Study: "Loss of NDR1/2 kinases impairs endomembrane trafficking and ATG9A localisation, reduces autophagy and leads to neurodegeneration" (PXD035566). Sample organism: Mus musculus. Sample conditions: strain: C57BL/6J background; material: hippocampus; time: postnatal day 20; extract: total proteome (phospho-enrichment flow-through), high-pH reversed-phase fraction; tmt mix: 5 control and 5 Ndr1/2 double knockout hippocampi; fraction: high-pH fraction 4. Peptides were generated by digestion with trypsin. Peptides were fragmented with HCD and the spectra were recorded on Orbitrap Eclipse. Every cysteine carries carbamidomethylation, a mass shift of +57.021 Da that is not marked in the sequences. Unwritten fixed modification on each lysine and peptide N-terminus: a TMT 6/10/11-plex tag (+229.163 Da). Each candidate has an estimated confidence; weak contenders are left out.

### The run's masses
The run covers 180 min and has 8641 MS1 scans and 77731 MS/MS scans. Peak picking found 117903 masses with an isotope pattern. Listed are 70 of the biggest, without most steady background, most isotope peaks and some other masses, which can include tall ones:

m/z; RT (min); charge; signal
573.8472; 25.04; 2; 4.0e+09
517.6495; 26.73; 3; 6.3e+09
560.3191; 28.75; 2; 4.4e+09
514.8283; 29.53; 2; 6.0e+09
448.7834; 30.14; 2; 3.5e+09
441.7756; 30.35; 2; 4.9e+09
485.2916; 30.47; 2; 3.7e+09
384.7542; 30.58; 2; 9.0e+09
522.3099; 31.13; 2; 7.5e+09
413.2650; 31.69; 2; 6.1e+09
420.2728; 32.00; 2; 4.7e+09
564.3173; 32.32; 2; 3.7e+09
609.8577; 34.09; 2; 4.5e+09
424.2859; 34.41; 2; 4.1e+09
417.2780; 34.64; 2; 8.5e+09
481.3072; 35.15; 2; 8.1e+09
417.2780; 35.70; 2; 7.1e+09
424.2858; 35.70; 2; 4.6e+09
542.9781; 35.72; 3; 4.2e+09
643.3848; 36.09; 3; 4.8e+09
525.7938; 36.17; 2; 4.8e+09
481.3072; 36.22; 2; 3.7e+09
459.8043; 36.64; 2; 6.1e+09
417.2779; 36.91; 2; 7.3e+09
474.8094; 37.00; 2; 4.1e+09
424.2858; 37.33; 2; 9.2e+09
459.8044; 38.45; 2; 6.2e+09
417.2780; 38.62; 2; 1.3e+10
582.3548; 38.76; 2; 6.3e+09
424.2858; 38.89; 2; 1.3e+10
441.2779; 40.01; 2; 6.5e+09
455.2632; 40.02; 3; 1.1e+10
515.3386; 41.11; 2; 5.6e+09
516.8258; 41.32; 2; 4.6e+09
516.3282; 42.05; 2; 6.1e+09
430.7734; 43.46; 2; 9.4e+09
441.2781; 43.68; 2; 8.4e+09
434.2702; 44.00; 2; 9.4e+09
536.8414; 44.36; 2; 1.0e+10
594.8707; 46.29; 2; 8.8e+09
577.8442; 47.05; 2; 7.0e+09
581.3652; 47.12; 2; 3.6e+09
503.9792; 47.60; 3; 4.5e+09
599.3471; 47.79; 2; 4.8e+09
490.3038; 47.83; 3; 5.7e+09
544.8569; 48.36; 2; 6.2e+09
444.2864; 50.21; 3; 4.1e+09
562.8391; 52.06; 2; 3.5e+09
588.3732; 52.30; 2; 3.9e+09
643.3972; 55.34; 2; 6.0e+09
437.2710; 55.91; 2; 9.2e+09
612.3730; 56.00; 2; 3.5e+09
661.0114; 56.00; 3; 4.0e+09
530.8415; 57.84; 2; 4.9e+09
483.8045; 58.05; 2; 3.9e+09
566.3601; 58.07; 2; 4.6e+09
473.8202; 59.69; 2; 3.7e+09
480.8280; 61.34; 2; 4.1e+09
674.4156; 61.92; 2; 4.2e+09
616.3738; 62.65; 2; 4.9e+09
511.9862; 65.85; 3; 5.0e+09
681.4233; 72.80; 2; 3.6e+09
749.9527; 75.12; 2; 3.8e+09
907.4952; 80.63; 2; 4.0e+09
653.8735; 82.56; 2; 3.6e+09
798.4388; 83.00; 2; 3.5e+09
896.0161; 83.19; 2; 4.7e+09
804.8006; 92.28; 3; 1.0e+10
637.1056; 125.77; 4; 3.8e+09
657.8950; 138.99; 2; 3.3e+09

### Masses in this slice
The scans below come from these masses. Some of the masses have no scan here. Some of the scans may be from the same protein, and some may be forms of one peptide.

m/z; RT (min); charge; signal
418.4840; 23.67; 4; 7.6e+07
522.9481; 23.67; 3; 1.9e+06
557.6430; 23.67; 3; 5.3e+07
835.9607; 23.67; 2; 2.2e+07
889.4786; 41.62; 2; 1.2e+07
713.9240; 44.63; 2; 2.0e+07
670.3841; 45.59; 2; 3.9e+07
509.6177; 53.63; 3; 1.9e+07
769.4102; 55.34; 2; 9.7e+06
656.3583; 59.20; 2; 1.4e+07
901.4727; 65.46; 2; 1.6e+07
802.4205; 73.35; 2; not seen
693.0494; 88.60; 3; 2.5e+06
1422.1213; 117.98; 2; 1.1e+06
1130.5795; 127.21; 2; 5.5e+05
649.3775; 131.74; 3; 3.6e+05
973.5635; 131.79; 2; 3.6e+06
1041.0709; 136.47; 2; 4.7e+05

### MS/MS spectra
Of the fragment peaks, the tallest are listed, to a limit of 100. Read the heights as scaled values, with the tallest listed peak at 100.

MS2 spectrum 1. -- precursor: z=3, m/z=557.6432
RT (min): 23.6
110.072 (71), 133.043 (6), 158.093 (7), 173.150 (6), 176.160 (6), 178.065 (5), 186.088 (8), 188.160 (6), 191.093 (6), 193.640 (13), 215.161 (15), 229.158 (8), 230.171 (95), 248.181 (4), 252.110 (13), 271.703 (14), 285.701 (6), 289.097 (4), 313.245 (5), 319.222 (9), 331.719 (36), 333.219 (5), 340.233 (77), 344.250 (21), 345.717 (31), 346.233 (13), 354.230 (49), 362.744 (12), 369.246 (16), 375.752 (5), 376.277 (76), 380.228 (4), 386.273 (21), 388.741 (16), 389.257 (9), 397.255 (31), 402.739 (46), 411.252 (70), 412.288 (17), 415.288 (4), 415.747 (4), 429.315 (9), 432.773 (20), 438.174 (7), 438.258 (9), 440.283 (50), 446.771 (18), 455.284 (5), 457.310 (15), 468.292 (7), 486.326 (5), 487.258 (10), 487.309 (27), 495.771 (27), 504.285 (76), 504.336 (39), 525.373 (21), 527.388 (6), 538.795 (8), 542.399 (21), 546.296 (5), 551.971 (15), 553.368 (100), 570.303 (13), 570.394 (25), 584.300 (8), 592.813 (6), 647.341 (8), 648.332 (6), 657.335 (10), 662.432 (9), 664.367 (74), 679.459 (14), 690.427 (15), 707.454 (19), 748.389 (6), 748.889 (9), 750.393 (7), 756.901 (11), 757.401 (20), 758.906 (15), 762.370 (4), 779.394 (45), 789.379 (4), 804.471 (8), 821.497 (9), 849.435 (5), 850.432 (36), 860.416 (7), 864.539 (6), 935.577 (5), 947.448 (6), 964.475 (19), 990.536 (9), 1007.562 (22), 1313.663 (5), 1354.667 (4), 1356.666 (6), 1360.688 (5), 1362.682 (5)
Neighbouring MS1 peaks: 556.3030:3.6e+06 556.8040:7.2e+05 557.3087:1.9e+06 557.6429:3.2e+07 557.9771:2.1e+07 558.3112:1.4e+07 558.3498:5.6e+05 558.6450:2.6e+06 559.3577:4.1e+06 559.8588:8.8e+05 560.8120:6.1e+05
Match: RALHNADCQK
Match probability: 0.99
Protein: Pleiotrophin (Ptn, P63089)
Annotated peaks:
imm. H 110.072
imm. C(cam) 133.043
int NA-CO 158.093
int NA 186.088
b1²⁺ 193.640
b2²⁺ 229.158
cleaved tag 230.171
int HN 252.110
b3²⁺ 285.701
int CQ 289.097
b4-NH3²⁺ 345.717
b4²⁺ 354.230
y1 376.277
b1 386.273
b5-NH3²⁺ 402.739
b5²⁺ 411.252
a2 429.315
int HNAD 438.174
b6-NH3²⁺ 438.258
b2-NH3 440.283
b6²⁺ 446.771
b2 457.310
y2-H2O 486.326
y2-NH3 487.309
b7-NH3²⁺ 495.771
b7²⁺ 504.285
y2 504.336
a3 542.399
prec-NH3³⁺ 551.971
b3-NH3 553.368
b3 570.394
b8²⁺ 584.300
y3-NH3 647.341
b9²⁺ 648.332
y3 664.367
a4 679.459
b4-NH3 690.427
b4 707.454
y4-NH3 762.370
y4 779.394
b5-NH3 804.471
b5 821.497
y5 850.432
y6-NH3 947.448
y6 964.475
b7-NH3 990.536
b7 1007.562

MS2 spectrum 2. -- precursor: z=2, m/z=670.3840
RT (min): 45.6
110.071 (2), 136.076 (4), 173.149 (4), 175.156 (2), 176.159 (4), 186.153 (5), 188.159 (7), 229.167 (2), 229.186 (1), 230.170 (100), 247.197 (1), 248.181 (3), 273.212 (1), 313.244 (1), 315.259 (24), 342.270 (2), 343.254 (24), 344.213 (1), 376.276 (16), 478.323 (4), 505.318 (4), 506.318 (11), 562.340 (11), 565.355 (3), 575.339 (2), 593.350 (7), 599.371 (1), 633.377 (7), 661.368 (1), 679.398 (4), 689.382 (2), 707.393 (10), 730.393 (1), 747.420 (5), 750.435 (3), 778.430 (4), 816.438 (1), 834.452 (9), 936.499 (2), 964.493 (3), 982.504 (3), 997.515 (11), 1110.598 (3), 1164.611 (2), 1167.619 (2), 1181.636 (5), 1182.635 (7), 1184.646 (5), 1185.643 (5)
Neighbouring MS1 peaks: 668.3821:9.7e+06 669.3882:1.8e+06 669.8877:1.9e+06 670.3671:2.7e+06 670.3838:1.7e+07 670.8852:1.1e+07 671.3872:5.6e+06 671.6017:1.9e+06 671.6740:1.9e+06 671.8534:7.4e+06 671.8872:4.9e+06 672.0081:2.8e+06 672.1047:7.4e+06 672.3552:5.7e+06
Match: IYSNAGEK
Match probability: 0.99
Protein: Metabotropic glutamate receptor 1 (Grm1, P97772)
Annotated peaks:
imm. Y 136.076
cleaved tag 230.170
a1 315.259
b1 343.254
y1 376.276
a2 478.323
y2 505.318
b2 506.318
y3 562.340
a3 565.355
b3-H2O 575.339
b3 593.350
y4 633.377
a4 679.398
b4-H2O 689.382
b4 707.393
y5-NH3 730.393
y5 747.420
a5 750.435
b5 778.430
y6-H2O 816.438
y6 834.452
a7 936.499
b7 964.493
y7 997.515

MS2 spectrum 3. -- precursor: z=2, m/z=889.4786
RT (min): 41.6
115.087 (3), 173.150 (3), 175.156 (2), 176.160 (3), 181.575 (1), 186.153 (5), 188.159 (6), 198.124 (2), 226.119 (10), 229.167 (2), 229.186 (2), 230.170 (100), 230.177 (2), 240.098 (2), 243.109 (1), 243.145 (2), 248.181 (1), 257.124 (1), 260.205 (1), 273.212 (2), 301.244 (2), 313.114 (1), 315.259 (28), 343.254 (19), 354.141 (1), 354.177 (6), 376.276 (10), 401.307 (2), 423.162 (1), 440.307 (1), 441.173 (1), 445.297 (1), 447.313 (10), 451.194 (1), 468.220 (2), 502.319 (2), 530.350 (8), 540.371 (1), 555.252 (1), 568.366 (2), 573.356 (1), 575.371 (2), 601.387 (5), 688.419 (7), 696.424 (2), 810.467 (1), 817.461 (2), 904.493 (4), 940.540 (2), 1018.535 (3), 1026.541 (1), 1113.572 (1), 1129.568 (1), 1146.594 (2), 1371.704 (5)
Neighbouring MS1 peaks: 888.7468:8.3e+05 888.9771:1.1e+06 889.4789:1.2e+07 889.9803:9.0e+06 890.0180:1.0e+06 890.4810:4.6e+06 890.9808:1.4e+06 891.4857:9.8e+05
Match: IPQQNSESAM(+15.99)AK
Match probability: 0.99
Protein: Polyadenylate-binding protein-interacting protein 1 (Paip1, Q8VE62)
Annotated peaks:
cleaved tag 230.170
a1 315.259
b1 343.254
int PQQ 354.177
y1 376.276
b2 440.307
y2 447.313
int PQQN 468.220
y3-CH4SO 530.350
a3 540.371
int PQQNS 555.252
b3 568.366
y4-CH4SO 601.387
y5-CH4SO 688.419
b4 696.424
b5 810.467
y6-CH4SO 817.461
y7-CH4SO 904.493
y8-CH4SO 1018.535
b7 1026.541
b8 1113.572
y9-CH4SO 1146.594
y11-CH4SO 1371.704

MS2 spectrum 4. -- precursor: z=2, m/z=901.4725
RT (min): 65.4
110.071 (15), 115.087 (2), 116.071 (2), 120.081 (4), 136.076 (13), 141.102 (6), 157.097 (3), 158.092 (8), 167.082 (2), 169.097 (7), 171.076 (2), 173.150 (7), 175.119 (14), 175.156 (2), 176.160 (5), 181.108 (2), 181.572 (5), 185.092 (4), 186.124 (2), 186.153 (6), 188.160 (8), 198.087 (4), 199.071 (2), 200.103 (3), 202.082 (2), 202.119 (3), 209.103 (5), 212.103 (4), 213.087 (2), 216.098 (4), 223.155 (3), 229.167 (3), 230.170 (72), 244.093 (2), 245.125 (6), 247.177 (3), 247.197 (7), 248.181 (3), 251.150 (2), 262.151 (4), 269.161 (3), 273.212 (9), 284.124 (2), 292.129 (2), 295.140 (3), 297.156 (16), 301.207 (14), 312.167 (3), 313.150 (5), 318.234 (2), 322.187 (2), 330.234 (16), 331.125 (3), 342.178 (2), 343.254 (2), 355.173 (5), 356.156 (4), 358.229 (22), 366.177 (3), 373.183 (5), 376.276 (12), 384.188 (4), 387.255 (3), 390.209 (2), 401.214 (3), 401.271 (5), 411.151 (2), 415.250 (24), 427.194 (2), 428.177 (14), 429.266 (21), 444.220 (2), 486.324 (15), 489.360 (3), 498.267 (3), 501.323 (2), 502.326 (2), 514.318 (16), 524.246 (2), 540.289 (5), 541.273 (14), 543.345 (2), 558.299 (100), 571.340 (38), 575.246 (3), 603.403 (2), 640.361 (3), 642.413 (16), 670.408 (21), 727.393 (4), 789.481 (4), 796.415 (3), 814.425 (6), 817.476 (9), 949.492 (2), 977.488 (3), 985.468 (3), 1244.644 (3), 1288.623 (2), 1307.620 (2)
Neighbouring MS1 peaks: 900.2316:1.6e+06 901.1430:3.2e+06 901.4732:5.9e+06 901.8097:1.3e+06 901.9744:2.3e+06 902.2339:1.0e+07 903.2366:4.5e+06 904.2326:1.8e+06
Match: QGVGVFPSQDPAQSR
Match probability: 0.99
Protein: a variant or close relative of Synergin gamma (Synrg, Q5SV85)
Annotated peaks:
imm. F 120.081
int PA-CO 141.102
int GV 157.097
y1-NH3 158.092
int PS-H2O 167.082
int PA 169.097
y1 175.119
int PS 185.092
int SQ-H2O 198.087
int AQ 200.103
int DP 213.087
int SQ 216.098
cleaved tag 230.170
int QD 244.093
y2-NH3 245.125
y2 262.151
int DPA 284.124
int PSQ-H2O 295.140
int PAQ 297.156
int PSQ 313.150
a1 330.234
int SQD 331.125
b1 358.229
y3-NH3 373.183
int PAQS 384.188
a2 387.255
y3 390.209
b2 415.250
int PSQD 428.177
y4-NH3 444.220
a3 486.324
b3 514.318
y5-H2O 540.289
y5-NH3 541.273
a4 543.345
y5 558.299
b4 571.340
a5 642.413
b5 670.408
a6 789.481
b6 817.476
y9 985.468
b10 1244.644
y12 1288.623

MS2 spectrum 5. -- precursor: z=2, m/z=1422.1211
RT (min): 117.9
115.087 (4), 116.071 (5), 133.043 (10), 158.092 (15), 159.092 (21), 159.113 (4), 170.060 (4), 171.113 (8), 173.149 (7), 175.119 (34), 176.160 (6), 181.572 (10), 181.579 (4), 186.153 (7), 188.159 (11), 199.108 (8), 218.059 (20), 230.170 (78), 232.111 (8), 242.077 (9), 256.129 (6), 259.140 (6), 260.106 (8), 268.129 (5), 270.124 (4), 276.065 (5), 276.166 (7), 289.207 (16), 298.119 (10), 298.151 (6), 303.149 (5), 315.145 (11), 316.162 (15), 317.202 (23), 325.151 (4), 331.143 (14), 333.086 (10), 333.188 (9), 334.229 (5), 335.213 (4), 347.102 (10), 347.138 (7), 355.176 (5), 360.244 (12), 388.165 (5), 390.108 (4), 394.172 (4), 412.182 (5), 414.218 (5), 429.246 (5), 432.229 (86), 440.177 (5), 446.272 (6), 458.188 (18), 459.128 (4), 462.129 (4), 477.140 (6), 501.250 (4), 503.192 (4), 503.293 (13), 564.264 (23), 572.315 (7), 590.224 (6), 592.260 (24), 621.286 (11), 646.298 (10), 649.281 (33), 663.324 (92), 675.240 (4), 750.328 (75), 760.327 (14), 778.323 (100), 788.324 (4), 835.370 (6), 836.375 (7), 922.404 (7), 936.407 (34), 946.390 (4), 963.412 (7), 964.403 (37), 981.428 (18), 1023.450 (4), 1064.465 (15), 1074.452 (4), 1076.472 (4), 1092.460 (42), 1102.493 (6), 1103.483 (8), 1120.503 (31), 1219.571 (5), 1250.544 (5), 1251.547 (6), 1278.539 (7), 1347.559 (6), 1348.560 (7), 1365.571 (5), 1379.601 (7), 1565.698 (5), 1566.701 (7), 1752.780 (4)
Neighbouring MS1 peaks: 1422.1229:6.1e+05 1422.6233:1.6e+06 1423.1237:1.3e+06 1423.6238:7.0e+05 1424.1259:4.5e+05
Match: SDCGEWQWSVCVPTSGDCGLGTR
Match probability: 0.99
Protein: Pleiotrophin (Ptn, P63089)
Annotated peaks:
imm. C(cam) 133.043
y1-NH3 158.092
imm. W 159.092
int GL 171.113
y1 175.119
int PT 199.108
int CG 218.059
cleaved tag 230.170
int VC-CO 232.111
y2-NH3 259.140
int VC 260.106
int DC 276.065
y2 276.166
a1 289.207
int WQ 315.145
y3-NH3 316.162
b1 317.202
int CGL 331.143
int DCG 333.086
y3 333.188
int CGE 347.102
int SVC 347.138
int CGLG 388.165
int GDCG 390.108
b2-H2O 414.218
y4-NH3 429.246
b2 432.229
y4 446.272
int PTSGD 458.188
int DCGE 462.129
y5 503.293
a3 564.264
b3 592.260
a4 621.286
y6-NH3 646.298
b4 649.281
y6 663.324
a5 750.328
b5 778.323
y8 835.370
y9 922.404
a6 936.407
b6-H2O 946.390
b6 964.403
y10 1023.450
a7 1064.465
b7-H2O 1074.452
b7 1092.460
y11-H2O 1102.493
y11-NH3 1103.483
y11 1120.503
y12 1219.571
a8 1250.544
a8 isotope 1251.547
b8 1278.539
b9-H2O 1347.559
b9-H2O isotope 1348.560
b9 1365.571
y13 1379.601
y15 1565.698
y15 isotope 1566.701

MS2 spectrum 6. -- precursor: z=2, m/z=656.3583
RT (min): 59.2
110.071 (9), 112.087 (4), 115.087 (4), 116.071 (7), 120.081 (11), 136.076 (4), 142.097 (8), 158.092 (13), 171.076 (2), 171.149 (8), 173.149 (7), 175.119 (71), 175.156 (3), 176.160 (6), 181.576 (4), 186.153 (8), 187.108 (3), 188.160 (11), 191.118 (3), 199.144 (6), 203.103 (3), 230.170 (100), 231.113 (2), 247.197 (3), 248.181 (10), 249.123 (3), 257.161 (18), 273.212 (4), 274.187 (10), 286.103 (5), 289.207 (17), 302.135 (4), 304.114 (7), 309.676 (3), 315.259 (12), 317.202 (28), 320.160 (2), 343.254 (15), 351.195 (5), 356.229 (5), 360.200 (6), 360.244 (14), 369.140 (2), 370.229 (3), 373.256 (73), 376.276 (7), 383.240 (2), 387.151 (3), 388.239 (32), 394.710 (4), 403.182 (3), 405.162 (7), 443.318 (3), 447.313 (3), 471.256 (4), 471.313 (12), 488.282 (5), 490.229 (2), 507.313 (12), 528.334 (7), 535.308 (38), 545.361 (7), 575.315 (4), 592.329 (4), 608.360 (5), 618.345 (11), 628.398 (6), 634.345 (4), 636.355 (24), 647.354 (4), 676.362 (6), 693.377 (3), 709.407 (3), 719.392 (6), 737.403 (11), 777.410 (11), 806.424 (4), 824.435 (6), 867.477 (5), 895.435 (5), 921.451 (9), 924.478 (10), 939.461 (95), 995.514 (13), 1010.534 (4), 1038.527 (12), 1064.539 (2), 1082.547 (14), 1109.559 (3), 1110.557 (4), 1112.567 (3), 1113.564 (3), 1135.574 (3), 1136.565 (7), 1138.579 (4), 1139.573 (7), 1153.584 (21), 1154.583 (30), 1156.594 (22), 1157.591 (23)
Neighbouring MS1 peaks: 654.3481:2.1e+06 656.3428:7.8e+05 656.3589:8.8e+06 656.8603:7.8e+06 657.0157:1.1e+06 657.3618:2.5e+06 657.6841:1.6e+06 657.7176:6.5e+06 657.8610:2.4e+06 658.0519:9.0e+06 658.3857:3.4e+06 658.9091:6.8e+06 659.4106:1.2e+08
Match: SAFTTSDVVR
Match probability: 0.99
Protein: Metabotropic glutamate receptor 1 (Grm1, P97772)
Annotated peaks:
imm. R-NH3 112.087
imm. F 120.081
y1-NH3 158.092
int VV-CO 171.149
y1 175.119
int VV 199.144
int TT 203.103
cleaved tag 230.170
int FT-H2O 231.113
int FT 249.123
y2-NH3 257.161
y2 274.187
int TSD-H2O 286.103
a1 289.207
int SDV 302.135
int TSD 304.114
b1 317.202
int AFT 320.160
y3-NH3 356.229
a2 360.244
b2-H2O 370.229
y3 373.256
b2 388.239
int TSDV 403.182
int TTSD 405.162
y4-NH3 471.256
y4 488.282
a3 507.313
b3 535.308
y5 575.315
a4 608.360
b4-H2O 618.345
b4 636.355
prec-H2O²⁺ 647.354
y6 676.362
a5 709.407
b5-H2O 719.392
b5 737.403
y7 777.410
b6-H2O 806.424
b6 824.435
b7-H2O 921.451
y8 924.478
b7 939.461
y9 995.514
a8 1010.534
b8 1038.527

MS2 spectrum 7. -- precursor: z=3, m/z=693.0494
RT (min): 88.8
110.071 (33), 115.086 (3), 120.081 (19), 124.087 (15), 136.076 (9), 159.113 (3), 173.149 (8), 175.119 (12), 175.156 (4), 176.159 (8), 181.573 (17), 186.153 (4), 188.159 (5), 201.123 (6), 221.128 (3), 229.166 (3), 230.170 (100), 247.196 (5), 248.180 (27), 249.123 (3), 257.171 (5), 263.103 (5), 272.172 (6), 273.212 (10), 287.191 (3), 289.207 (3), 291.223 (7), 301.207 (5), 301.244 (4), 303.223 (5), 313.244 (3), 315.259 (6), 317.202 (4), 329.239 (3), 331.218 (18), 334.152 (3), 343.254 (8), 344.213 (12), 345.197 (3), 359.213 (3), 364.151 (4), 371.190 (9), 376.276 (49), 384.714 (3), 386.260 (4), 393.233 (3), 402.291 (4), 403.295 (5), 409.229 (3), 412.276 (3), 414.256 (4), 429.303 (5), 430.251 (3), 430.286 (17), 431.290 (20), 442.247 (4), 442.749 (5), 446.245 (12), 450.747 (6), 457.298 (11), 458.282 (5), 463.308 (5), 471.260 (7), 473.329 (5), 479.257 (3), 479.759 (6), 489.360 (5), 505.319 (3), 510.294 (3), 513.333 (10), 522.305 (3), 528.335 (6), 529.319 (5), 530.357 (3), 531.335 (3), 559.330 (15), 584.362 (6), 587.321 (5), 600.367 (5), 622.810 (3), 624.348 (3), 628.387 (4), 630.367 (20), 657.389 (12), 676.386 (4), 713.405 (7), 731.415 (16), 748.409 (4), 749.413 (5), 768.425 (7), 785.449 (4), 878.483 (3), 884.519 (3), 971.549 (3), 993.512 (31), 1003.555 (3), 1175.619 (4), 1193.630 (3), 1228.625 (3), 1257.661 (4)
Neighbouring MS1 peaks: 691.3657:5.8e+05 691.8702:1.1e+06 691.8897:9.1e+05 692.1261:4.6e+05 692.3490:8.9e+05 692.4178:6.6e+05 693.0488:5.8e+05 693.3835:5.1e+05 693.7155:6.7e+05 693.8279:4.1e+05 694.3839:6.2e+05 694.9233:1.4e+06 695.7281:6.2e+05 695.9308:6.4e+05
Match: SELATFDLSVQGSHK
Match probability: 0.99
Protein: Synergin gamma (Synrg, Q5SV85)
Annotated peaks:
imm. H 110.071
imm. F 120.081
cleaved tag 230.170
y2²⁺ 257.171
a1 289.207
b1 317.202
int TFD 364.151
y1 376.276
y5-NH3²⁺ 384.714
b2 446.245
y2 513.333
a3 531.335
b3 559.330
y3 600.367
b4 630.367
y4 657.389
b5-H2O 713.405
b5 731.415
y5-NH3 768.425
y5 785.449
b6 878.483
y6 884.519
y7 971.549
b7 993.512
b9-H2O 1175.619
b9 1193.630

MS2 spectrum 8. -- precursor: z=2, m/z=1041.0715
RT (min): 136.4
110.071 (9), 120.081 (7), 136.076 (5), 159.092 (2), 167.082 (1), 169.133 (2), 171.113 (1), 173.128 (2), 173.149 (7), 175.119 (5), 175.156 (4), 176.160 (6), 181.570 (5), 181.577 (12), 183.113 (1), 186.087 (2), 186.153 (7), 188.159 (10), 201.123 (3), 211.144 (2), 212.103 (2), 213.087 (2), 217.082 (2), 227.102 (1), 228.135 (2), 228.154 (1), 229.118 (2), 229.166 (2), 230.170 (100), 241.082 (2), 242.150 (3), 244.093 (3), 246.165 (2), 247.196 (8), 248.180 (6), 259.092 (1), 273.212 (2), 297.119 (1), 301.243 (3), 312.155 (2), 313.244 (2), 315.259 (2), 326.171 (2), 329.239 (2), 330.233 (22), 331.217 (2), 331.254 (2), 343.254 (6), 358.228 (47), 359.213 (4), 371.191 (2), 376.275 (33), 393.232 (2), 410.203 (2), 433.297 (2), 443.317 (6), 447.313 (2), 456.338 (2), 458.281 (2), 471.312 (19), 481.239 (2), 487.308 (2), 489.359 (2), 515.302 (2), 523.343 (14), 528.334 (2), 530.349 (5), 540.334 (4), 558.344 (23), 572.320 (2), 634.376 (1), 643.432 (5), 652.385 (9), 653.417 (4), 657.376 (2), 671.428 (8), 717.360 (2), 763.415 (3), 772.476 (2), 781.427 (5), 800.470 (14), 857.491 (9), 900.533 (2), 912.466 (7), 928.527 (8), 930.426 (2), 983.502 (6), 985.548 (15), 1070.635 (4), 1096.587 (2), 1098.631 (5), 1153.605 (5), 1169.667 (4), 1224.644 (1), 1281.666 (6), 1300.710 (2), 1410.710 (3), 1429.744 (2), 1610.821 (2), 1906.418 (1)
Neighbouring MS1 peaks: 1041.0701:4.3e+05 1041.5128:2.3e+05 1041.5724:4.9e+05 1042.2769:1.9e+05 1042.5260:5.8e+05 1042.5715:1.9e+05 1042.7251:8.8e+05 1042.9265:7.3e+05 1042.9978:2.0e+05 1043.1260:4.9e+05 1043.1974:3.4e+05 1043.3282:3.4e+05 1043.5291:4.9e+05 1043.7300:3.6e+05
Match: QLSLEGAGLAMEEFK
Match probability: 0.99
Protein: Synergin gamma (Synrg, Q5SV85)
Annotated peaks:
imm. F 120.081
int GL 171.113
int LS-CO 173.128
int LS-H2O 183.113
int GAG 186.087
int LS 201.123
cleaved tag 230.170
int EE-H2O 241.082
int AGL 242.150
int EE 259.092
a1 330.233
b1 358.228
int LEGA 371.191
y1 376.275
a2 443.317
b2 471.312
y2 523.343
a3 530.349
b3-H2O 540.334
b3 558.344
y3-H2O 634.376
a4 643.432
y3 652.385
b4-H2O 653.417
b4 671.428
y4-H2O 763.415
a5 772.476
y4 781.427
b5 800.470
b6 857.491
a7 900.533
y5 912.466
b7 928.527
y6 983.502
b8 985.548
a9 1070.635
y7 1096.587
b9 1098.631
y8 1153.605
b10 1169.667
y9 1224.644
y10 1281.666
b11 1300.710
y11 1410.710
b12 1429.744
y13 1610.821

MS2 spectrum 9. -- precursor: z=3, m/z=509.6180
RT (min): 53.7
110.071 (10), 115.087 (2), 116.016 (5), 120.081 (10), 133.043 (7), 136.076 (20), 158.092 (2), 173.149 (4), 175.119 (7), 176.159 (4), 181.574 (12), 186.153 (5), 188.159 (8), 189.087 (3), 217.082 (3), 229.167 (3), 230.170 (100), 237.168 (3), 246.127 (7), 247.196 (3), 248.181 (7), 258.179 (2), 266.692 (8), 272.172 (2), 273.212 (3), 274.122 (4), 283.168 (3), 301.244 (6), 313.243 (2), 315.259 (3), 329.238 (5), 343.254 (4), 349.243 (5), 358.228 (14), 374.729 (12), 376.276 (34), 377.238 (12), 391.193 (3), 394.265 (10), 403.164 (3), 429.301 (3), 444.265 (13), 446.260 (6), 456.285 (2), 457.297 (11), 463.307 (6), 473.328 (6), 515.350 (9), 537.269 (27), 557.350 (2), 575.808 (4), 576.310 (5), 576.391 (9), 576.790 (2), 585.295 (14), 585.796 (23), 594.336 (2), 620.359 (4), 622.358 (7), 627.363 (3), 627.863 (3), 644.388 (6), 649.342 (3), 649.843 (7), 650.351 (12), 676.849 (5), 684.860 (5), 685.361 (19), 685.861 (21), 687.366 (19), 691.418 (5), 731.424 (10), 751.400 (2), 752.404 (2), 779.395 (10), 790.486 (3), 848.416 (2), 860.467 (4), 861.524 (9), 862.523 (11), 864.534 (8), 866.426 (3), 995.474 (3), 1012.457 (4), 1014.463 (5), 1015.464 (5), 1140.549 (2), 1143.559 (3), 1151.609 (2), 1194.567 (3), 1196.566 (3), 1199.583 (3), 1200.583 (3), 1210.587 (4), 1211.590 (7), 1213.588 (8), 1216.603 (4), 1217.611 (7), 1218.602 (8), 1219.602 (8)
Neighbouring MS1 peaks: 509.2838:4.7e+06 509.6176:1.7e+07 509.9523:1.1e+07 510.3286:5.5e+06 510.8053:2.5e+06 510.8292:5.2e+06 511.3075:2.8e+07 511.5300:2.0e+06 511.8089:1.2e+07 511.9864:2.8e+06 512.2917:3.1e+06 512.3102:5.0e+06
Match: FCLESERK
Match probability: 0.99
Protein: Polyadenylate-binding protein-interacting protein 1 (Paip1, Q8VE62)
Annotated peaks:
imm. F 120.081
imm. C(cam) 133.043
cleaved tag 230.170
y2-NH3²⁺ 258.179
y2²⁺ 266.692
a1 349.243
y4²⁺ 374.729
y1 376.276
b1 377.238
int CLE 403.164
y2-NH3 515.350
b2 537.269
y7²⁺ 575.808
y7²⁺ isotope 576.310
a3 622.358
y3-NH3 644.388
b3 650.351
y4-NH3 731.424
a4 751.400
b4 779.395
b5-H2O 848.416
y5-NH3 860.467
b5 866.426
b6 995.474

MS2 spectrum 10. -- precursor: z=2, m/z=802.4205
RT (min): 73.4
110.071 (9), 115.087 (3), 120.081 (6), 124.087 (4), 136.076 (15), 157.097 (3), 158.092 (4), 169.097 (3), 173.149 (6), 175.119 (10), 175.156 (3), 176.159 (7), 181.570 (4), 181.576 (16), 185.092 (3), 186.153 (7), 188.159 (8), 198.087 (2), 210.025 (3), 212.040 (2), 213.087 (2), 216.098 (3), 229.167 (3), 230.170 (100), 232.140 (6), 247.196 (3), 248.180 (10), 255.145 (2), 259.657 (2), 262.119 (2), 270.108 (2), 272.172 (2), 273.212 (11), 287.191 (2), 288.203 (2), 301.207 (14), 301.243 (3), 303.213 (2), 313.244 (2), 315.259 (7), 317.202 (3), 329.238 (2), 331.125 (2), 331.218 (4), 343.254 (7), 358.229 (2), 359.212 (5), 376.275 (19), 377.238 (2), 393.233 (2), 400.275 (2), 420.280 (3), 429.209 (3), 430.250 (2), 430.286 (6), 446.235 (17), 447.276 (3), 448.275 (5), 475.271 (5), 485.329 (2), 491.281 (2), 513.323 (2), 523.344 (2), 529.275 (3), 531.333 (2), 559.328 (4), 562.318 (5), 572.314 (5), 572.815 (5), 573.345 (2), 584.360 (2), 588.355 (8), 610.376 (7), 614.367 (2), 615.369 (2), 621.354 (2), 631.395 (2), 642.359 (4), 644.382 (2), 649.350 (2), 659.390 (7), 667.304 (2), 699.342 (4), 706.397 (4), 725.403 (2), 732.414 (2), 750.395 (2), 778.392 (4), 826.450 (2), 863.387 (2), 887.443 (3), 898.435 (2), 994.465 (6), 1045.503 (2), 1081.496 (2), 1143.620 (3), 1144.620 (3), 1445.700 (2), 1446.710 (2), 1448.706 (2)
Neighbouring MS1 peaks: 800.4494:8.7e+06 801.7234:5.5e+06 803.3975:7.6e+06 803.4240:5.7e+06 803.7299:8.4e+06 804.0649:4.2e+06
Match: AFNSETDSFK
Match probability: 0.99
Protein: Synergin gamma (Synrg, Q5SV85)
Annotated peaks:
imm. F 120.081
cleaved tag 230.170
a1 273.212
b1 301.207
y1 376.275
a2 420.280
b2 448.275
y2 523.344
b3 562.318
y3 610.376
a4 621.354
b4 649.350
y4 725.403
a5 750.395
b5 778.392
y5 826.450
b7 994.465
b8 1081.496

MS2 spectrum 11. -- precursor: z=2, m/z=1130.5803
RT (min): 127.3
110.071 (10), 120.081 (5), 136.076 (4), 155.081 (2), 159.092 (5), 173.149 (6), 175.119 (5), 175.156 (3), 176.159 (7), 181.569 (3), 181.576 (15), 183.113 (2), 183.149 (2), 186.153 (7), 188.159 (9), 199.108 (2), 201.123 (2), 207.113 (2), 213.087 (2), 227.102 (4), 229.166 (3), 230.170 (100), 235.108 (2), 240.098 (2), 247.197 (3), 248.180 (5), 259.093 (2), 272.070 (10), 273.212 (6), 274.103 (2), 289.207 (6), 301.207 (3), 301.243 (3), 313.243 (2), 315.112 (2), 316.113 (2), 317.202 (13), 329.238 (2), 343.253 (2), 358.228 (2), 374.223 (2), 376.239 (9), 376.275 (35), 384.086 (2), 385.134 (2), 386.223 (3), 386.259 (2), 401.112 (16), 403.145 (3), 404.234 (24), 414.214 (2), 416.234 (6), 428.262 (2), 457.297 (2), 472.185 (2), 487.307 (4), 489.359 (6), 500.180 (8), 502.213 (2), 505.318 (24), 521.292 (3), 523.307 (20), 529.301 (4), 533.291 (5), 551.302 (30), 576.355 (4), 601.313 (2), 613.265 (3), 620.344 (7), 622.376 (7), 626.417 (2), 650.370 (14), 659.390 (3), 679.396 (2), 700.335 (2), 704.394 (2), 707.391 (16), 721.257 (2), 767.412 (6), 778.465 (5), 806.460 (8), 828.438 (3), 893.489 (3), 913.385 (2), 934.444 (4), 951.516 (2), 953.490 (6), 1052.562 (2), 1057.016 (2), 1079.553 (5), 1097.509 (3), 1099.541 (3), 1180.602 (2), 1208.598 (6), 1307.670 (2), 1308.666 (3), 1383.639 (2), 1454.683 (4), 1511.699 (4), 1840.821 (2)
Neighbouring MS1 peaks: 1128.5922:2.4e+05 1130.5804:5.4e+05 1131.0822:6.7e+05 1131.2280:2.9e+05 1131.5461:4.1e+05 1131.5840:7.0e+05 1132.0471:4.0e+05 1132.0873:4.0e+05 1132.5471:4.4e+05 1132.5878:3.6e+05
Match: SSFVGVSGEEVWFDEK
Match probability: 0.99
Protein: Metabotropic glutamate receptor 1 (Grm1, P97772)
Annotated peaks:
imm. F 120.081
imm. W 159.092
int SF-CO 207.113
cleaved tag 230.170
int SF 235.108
int EE 259.093
int SGE 274.103
a1 289.207
int GEE 316.113
b1 317.202
a2 376.239
y1 376.275
b2-H2O 386.223
int SGEE 403.145
b2 404.234
y2-H2O 487.307
y2 505.318
a3 523.307
b3-H2O 533.291
b3 551.302
y3 620.344
a4 622.376
b4 650.370
a5 679.396
b5 707.391
y4 767.412
a6 778.465
b6 806.460
b7 893.489
y5 953.490
y6 1052.562
b9 1079.553
a10 1180.602
b10 1208.598
b11 1307.670

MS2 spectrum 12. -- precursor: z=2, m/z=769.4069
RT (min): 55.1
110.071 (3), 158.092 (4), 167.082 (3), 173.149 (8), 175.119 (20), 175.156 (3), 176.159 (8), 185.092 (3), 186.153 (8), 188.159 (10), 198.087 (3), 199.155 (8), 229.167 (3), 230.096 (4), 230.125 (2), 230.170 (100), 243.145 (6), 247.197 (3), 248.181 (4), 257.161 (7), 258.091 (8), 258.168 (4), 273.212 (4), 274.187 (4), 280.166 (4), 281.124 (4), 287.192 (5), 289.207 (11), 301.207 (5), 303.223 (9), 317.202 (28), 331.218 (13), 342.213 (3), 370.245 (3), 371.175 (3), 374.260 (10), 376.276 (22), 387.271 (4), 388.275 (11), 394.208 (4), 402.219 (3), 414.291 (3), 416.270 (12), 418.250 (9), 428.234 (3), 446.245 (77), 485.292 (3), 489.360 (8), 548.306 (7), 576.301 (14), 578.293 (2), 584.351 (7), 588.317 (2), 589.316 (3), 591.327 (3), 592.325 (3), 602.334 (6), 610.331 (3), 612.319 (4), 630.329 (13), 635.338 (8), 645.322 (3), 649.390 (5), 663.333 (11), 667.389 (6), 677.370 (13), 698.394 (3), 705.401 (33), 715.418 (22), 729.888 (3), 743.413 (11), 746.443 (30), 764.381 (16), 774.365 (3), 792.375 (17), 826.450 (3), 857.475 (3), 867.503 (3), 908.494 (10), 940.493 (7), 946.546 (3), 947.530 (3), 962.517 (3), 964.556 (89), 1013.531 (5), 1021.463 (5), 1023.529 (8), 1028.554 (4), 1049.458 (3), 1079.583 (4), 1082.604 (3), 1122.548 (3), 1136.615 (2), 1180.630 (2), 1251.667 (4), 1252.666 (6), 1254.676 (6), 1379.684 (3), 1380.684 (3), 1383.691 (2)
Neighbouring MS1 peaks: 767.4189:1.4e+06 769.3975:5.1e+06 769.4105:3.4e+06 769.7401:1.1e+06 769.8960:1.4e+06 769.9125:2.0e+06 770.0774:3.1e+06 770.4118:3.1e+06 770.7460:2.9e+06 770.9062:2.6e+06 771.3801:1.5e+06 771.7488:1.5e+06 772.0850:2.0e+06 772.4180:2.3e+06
Match: SVCSEPCLK
Match probability: 0.99
Protein: Metabotropic glutamate receptor 1 (Grm1, P97772)
Annotated peaks:
cleaved tag 230.170
a1 289.207
b1 317.202
int PCL 371.175
y1 376.276
a2 388.275
b2 416.270
y2 489.360
a3 548.306
b3 576.301
a4 635.338
b4-H2O 645.322
y3 649.390
b4 663.333
y4 746.443
a5 764.381
b5-H2O 774.365
b5 792.375
y5-H2O 857.475
y6 962.517
a7 1021.463
b7 1049.458
y7 1122.548
Probably co-isolated: TDPSIM(+15.99)GGM(+15.99)IVR (2+), giving y1 175.119, y2 274.187, y3 387.271, b2 446.245, y5 591.327, b4 630.329, b5 743.413

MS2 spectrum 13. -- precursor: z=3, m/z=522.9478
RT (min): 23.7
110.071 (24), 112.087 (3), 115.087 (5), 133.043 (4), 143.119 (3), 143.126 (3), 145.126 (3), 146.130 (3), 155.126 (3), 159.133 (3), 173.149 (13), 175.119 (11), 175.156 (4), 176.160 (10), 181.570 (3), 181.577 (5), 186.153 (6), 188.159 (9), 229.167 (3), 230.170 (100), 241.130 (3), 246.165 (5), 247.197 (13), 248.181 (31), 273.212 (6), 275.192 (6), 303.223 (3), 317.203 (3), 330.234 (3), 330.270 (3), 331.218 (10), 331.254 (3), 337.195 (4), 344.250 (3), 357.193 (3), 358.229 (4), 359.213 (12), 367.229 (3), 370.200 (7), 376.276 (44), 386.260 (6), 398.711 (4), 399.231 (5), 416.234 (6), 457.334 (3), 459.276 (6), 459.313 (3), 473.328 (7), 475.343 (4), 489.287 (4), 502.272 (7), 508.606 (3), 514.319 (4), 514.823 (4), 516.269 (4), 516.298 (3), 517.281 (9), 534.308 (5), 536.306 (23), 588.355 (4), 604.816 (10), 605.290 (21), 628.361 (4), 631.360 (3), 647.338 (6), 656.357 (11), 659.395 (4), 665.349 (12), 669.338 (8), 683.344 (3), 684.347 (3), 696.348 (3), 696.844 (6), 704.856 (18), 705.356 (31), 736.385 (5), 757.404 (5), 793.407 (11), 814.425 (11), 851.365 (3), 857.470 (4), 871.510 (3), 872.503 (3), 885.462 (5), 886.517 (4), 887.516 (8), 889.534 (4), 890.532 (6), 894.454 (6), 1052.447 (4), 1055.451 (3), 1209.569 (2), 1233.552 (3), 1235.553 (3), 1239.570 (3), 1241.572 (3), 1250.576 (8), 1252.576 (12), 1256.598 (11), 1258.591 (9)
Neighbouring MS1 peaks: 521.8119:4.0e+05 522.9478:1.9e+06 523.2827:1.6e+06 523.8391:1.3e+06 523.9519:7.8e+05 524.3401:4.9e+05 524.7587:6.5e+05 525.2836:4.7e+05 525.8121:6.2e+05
Match: EGTRTGAECK
Match probability: 0.99
Protein: Pleiotrophin (Ptn, P63089)
Annotated peaks:
imm. R-NH3 112.087
imm. C(cam) 133.043
cleaved tag 230.170
a1 331.218
b4²⁺ 337.195
b1 359.213
y1 376.276
b2 416.234
a3 489.287
b8²⁺ 516.269
b3 517.281
y2 536.306
y9²⁺ 604.816
y3-H2O 647.338
b4-NH3 656.357
y3 665.349
y4 736.385
b5-NH3 757.404
y5 793.407
b6-NH3 814.425
b7-NH3 885.462
y6 894.454

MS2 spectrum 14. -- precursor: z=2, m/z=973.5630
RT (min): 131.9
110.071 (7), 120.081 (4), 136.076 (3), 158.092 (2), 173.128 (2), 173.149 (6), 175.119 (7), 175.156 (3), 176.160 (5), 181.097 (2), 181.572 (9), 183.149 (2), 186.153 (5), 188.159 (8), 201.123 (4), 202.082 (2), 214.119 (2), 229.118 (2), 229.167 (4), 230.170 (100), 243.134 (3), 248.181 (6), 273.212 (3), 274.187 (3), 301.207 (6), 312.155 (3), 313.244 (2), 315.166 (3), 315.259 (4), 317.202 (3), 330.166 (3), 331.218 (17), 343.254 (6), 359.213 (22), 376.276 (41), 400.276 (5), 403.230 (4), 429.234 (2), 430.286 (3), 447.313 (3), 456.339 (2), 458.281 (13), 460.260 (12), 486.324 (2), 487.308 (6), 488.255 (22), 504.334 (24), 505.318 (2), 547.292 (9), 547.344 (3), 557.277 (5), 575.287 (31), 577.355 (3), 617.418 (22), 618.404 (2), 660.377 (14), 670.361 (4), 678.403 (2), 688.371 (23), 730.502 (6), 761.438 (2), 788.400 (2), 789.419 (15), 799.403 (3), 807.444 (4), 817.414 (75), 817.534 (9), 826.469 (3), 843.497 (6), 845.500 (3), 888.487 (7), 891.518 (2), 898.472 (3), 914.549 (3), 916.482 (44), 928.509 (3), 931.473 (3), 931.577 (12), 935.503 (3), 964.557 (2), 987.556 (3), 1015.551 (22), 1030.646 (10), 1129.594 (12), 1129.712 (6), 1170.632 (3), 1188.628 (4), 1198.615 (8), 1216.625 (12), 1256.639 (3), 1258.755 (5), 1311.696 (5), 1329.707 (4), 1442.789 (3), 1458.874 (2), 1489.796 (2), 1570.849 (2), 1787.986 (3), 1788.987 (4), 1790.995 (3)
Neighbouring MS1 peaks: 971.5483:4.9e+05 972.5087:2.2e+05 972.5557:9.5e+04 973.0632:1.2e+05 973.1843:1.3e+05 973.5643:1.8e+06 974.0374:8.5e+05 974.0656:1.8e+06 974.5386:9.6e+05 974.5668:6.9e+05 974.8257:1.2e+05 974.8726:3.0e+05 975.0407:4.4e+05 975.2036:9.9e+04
Match: EESLEVVNSILQK
Match probability: 0.99
Protein: Cytosolic 5'-nucleotidase 3A (Nt5c3a, Q9D020)
Annotated peaks:
int SL-CO 173.128
int SL 201.123
int NS 202.082
int VN 214.119
int EV 229.118
cleaved tag 230.170
int LE 243.134
int ESL-H2O 312.155
int NSI 315.166
int ESL 330.166
a1 331.218
b1 359.213
y1 376.276
int SLEV 429.234
a2 460.260
y2-H2O 486.324
y2-NH3 487.308
b2 488.255
y2 504.334
a3 547.292
b3-H2O 557.277
b3 575.287
y3 617.418
a4 660.377
b4-H2O 670.361
b4 688.371
y4 730.502
a5 789.419
b5-H2O 799.403
b5 817.414
y5 817.534
a6 888.487
b6-H2O 898.472
y6-NH3 914.549
b6 916.482
y6 931.577
prec-H2O²⁺ 964.557
a7 987.556
b7 1015.551
y7 1030.646
b8 1129.594
y8 1129.712
a9 1188.628
b9-H2O 1198.615
b9 1216.625
y9 1258.755
b10-H2O 1311.696
b10 1329.707
b11 1442.789
y11 1458.874
b12 1570.849

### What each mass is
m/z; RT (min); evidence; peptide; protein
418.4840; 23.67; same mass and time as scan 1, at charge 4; RALHNADCQK; Ptn
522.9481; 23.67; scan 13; EGTRTGAECK; Ptn
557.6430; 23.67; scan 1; RALHNADCQK; Ptn
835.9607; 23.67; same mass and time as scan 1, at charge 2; RALHNADCQK; Ptn
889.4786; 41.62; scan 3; IPQQNSESAM(+15.99)AK; Paip1
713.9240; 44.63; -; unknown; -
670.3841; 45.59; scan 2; IYSNAGEK; Grm1
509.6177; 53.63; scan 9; FCLESERK; Paip1
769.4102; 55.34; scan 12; SVCSEPCLK; Grm1
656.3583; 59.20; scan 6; SAFTTSDVVR; Grm1
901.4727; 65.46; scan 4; QGVGVFPSQDPAQSR; a variant or close relative of Synrg
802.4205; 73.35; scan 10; AFNSETDSFK; Synrg
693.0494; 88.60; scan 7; SELATFDLSVQGSHK; Synrg
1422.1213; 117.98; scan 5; SDCGEWQWSVCVPTSGDCGLGTR; Ptn
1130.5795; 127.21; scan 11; SSFVGVSGEEVWFDEK; Grm1
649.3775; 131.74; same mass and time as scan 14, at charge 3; EESLEVVNSILQK; Nt5c3a
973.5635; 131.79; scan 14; EESLEVVNSILQK; Nt5c3a
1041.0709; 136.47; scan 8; QLSLEGAGLAMEEFK; Synrg

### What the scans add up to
- Scans 1, 5 and 13: 3 peptides of Pleiotrophin (Ptn, P63089). These scans cover residues 45-77 and 124-133 of its 168 residues.
- Scans 2, 6, 11 and 12: 4 peptides of Metabotropic glutamate receptor 1 (Grm1, P97772). These scans cover residues 261-268, 457-472, 522-530 and 848-857 of its 1199 residues.
- Scans 3 and 9: 2 peptides of Polyadenylate-binding protein-interacting protein 1 (Paip1, Q8VE62). These scans cover residues 25-36 and 390-397 of its 400 residues.
- Scans 4, 7, 8 and 10: 4 peptides of Synergin gamma (Synrg, Q5SV85) or of its close relatives.